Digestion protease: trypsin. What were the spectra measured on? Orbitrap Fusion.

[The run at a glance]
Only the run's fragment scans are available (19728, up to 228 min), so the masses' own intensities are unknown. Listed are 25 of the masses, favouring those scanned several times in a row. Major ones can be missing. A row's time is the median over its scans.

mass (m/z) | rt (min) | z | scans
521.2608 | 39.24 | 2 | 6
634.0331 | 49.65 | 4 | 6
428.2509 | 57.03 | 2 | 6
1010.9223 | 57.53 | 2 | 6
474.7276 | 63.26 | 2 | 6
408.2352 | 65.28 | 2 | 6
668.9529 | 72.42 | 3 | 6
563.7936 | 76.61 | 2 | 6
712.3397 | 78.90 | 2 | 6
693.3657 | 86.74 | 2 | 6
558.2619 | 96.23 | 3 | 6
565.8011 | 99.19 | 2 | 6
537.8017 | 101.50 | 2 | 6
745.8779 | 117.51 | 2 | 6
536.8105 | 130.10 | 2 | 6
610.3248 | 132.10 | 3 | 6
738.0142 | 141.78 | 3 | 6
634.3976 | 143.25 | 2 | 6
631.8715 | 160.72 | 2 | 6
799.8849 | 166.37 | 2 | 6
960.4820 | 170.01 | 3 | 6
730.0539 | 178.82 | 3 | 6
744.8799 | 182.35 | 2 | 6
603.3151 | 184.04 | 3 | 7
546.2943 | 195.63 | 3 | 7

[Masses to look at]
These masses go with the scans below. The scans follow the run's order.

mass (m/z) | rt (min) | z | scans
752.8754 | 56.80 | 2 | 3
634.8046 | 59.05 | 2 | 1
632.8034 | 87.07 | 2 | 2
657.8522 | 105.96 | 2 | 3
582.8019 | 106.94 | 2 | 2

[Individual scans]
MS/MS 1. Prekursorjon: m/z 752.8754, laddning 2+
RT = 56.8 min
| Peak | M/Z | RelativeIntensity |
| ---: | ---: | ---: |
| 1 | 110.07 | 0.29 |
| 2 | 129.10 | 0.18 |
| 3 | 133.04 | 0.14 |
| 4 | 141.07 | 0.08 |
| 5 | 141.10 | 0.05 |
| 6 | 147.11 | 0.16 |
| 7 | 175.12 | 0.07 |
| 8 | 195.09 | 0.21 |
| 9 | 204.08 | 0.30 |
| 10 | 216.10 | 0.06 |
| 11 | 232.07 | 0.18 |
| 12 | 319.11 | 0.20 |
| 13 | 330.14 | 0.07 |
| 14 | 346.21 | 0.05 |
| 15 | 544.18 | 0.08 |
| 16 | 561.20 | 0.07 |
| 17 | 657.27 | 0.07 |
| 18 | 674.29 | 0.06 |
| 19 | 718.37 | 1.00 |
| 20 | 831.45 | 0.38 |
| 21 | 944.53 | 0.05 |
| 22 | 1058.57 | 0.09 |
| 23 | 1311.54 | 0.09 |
Labelled peaks:
147.11 y1 +K
346.21 y4 +GAA
718.37 y8
831.45 y9 +I
944.53 y10 +I
1058.57 y11 +N
232.07 b2 +C(cam)A
319.11 b3 +S
561.20 b5 +QN
674.29 b6 +I
129.10 y1-H2O
544.18 b5-NH3
657.27 b6-NH3
133.04 a1
204.08 a2
216.10 int SQ
330.14 int SQN
ID: C(cam)ASQNIIPSSTGAAK
Certainty: firm

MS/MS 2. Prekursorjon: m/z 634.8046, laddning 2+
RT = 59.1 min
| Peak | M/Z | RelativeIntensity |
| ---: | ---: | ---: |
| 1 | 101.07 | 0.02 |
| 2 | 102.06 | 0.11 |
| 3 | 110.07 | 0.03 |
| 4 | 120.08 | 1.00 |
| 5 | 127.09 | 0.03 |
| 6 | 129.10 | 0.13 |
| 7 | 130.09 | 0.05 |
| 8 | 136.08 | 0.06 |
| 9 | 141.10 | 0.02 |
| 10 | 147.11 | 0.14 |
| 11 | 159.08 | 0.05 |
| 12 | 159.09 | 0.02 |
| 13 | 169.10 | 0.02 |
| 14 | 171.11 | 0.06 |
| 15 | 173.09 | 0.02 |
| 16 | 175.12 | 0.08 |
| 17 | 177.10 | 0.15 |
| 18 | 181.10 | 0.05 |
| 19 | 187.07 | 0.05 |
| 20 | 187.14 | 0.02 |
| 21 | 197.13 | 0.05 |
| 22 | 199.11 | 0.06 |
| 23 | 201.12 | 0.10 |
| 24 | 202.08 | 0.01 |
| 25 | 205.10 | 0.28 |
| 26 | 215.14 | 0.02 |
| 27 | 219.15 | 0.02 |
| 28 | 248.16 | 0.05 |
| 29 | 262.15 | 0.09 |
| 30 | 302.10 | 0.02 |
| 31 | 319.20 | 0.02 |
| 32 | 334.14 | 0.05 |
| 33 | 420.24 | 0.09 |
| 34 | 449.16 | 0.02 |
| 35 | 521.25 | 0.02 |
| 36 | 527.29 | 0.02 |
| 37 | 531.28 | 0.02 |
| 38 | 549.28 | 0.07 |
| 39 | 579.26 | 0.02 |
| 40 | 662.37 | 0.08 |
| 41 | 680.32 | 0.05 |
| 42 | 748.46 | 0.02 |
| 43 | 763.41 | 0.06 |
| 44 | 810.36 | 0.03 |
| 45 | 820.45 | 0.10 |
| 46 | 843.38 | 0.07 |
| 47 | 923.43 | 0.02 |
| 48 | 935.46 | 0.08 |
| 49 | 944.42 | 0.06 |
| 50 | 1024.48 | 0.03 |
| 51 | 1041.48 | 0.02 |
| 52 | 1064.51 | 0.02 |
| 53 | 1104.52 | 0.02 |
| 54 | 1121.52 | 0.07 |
Labelled peaks:
147.11 y1 +K
248.16 y2 +T
319.20 y3 +A
420.24 y4 +T
549.28 y5 +E
662.37 y6 +I
763.41 y7 +T
820.45 y8 +G
935.46 y9 +D
1064.51 y10 +E
1121.52 y11 +G
205.10 b2 +FG
334.14 b3 +E
449.16 b4 +D
129.10 y1-H2O
130.09 y1-NH3
531.28 y5-H2O
177.10 a2
159.08 int GT
173.09 int TA
187.07 int GE
187.14 int TI-CO
197.13 int TI-H2O
215.14 int TI
302.10 int GED
102.06 immonium E
120.08 immonium F
ID: FGEDGTIETATK
Certainty: firm

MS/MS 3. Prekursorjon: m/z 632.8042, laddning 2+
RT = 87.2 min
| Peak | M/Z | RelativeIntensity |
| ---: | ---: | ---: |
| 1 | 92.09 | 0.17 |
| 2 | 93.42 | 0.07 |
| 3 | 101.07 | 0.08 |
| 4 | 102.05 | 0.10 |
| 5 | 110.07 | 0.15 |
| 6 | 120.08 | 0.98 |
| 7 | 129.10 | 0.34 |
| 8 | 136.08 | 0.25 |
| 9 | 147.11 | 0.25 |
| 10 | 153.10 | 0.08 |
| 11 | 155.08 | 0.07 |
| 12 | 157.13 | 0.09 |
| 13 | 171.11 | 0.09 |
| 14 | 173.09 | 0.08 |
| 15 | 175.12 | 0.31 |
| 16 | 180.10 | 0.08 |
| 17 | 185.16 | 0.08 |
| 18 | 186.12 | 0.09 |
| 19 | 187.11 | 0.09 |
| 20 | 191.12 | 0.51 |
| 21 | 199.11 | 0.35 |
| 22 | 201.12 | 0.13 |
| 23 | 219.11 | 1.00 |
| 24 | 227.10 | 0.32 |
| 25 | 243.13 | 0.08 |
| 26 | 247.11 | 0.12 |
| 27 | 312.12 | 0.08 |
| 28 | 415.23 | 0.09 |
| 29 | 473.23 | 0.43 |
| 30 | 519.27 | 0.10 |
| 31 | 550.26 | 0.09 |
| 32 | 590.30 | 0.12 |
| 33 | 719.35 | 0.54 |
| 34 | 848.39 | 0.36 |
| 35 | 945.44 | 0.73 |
Labelled peaks:
175.12 y1 +R
519.27 y4 +ALC(cam)
590.30 y5 +A
719.35 y6 +E
848.39 y7 +E
945.44 y8 +P
473.23 y8 2+
219.11 b2 +FA
550.26 y10-H2O 2+
191.12 a2
155.08 int AT-H2O
171.11 int TP-CO
173.09 int AT
199.11 int TP
227.10 int PE
102.05 immonium E
120.08 immonium F
ID: FATPEEAALC(cam)R
Certainty: firm

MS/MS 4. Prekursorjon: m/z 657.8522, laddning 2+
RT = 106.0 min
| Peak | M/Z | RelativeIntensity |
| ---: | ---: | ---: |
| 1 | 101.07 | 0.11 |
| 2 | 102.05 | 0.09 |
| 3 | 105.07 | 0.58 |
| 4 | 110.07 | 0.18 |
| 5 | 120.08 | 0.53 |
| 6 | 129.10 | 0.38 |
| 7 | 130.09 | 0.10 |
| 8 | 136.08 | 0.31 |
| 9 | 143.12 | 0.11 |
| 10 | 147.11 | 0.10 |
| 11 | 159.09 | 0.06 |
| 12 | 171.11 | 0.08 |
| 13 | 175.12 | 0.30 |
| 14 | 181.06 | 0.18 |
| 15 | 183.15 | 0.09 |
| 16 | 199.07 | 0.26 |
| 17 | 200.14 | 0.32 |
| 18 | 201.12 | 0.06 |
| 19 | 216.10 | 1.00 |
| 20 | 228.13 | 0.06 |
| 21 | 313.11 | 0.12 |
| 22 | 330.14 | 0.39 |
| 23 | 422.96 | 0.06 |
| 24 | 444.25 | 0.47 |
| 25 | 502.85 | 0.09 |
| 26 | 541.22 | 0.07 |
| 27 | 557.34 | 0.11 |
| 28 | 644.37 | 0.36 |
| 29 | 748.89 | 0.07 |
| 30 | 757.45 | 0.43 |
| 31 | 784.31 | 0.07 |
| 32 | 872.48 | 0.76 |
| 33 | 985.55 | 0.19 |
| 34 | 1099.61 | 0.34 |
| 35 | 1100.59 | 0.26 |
Labelled peaks:
175.12 y1 +R
444.25 y4 +PTA
557.34 y5 +L
644.37 y6 +S
757.45 y7 +L
872.48 y8 +D
1099.61 y10 +NI
216.10 b2 +SQ
330.14 b3 +N
199.07 b2-NH3
313.11 b3-NH3
541.22 b5-NH3
200.14 int NI-CO
201.12 int LS
228.13 int NI
101.07 immonium Q
ID: SQNIDLSLPTAR
Certainty: firm

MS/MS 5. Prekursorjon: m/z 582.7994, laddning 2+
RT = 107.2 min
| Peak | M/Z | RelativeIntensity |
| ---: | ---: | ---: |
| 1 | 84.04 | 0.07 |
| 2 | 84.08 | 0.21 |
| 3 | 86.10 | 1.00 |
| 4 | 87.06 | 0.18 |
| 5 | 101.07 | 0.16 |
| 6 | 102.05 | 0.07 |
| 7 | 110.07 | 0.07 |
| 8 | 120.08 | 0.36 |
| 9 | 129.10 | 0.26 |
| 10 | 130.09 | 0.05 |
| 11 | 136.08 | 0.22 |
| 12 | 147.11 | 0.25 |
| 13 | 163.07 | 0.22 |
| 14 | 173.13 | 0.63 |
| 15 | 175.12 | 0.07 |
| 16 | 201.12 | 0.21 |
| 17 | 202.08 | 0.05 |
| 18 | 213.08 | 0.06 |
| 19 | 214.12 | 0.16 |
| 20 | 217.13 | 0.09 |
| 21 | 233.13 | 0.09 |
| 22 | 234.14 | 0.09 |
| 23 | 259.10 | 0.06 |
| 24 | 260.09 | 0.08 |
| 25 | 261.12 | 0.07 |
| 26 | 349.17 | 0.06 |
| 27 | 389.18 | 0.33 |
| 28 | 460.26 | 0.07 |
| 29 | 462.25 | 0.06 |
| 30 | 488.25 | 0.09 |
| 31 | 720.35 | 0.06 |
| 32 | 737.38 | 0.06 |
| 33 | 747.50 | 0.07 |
Labelled peaks: none made
ID: unknown

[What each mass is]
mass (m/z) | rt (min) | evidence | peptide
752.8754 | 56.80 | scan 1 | C(cam)ASQNIIPSSTGAAK
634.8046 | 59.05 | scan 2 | FGEDGTIETATK
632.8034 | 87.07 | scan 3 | FATPEEAALC(cam)R
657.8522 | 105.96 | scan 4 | SQNIDLSLPTAR
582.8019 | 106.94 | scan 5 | unknown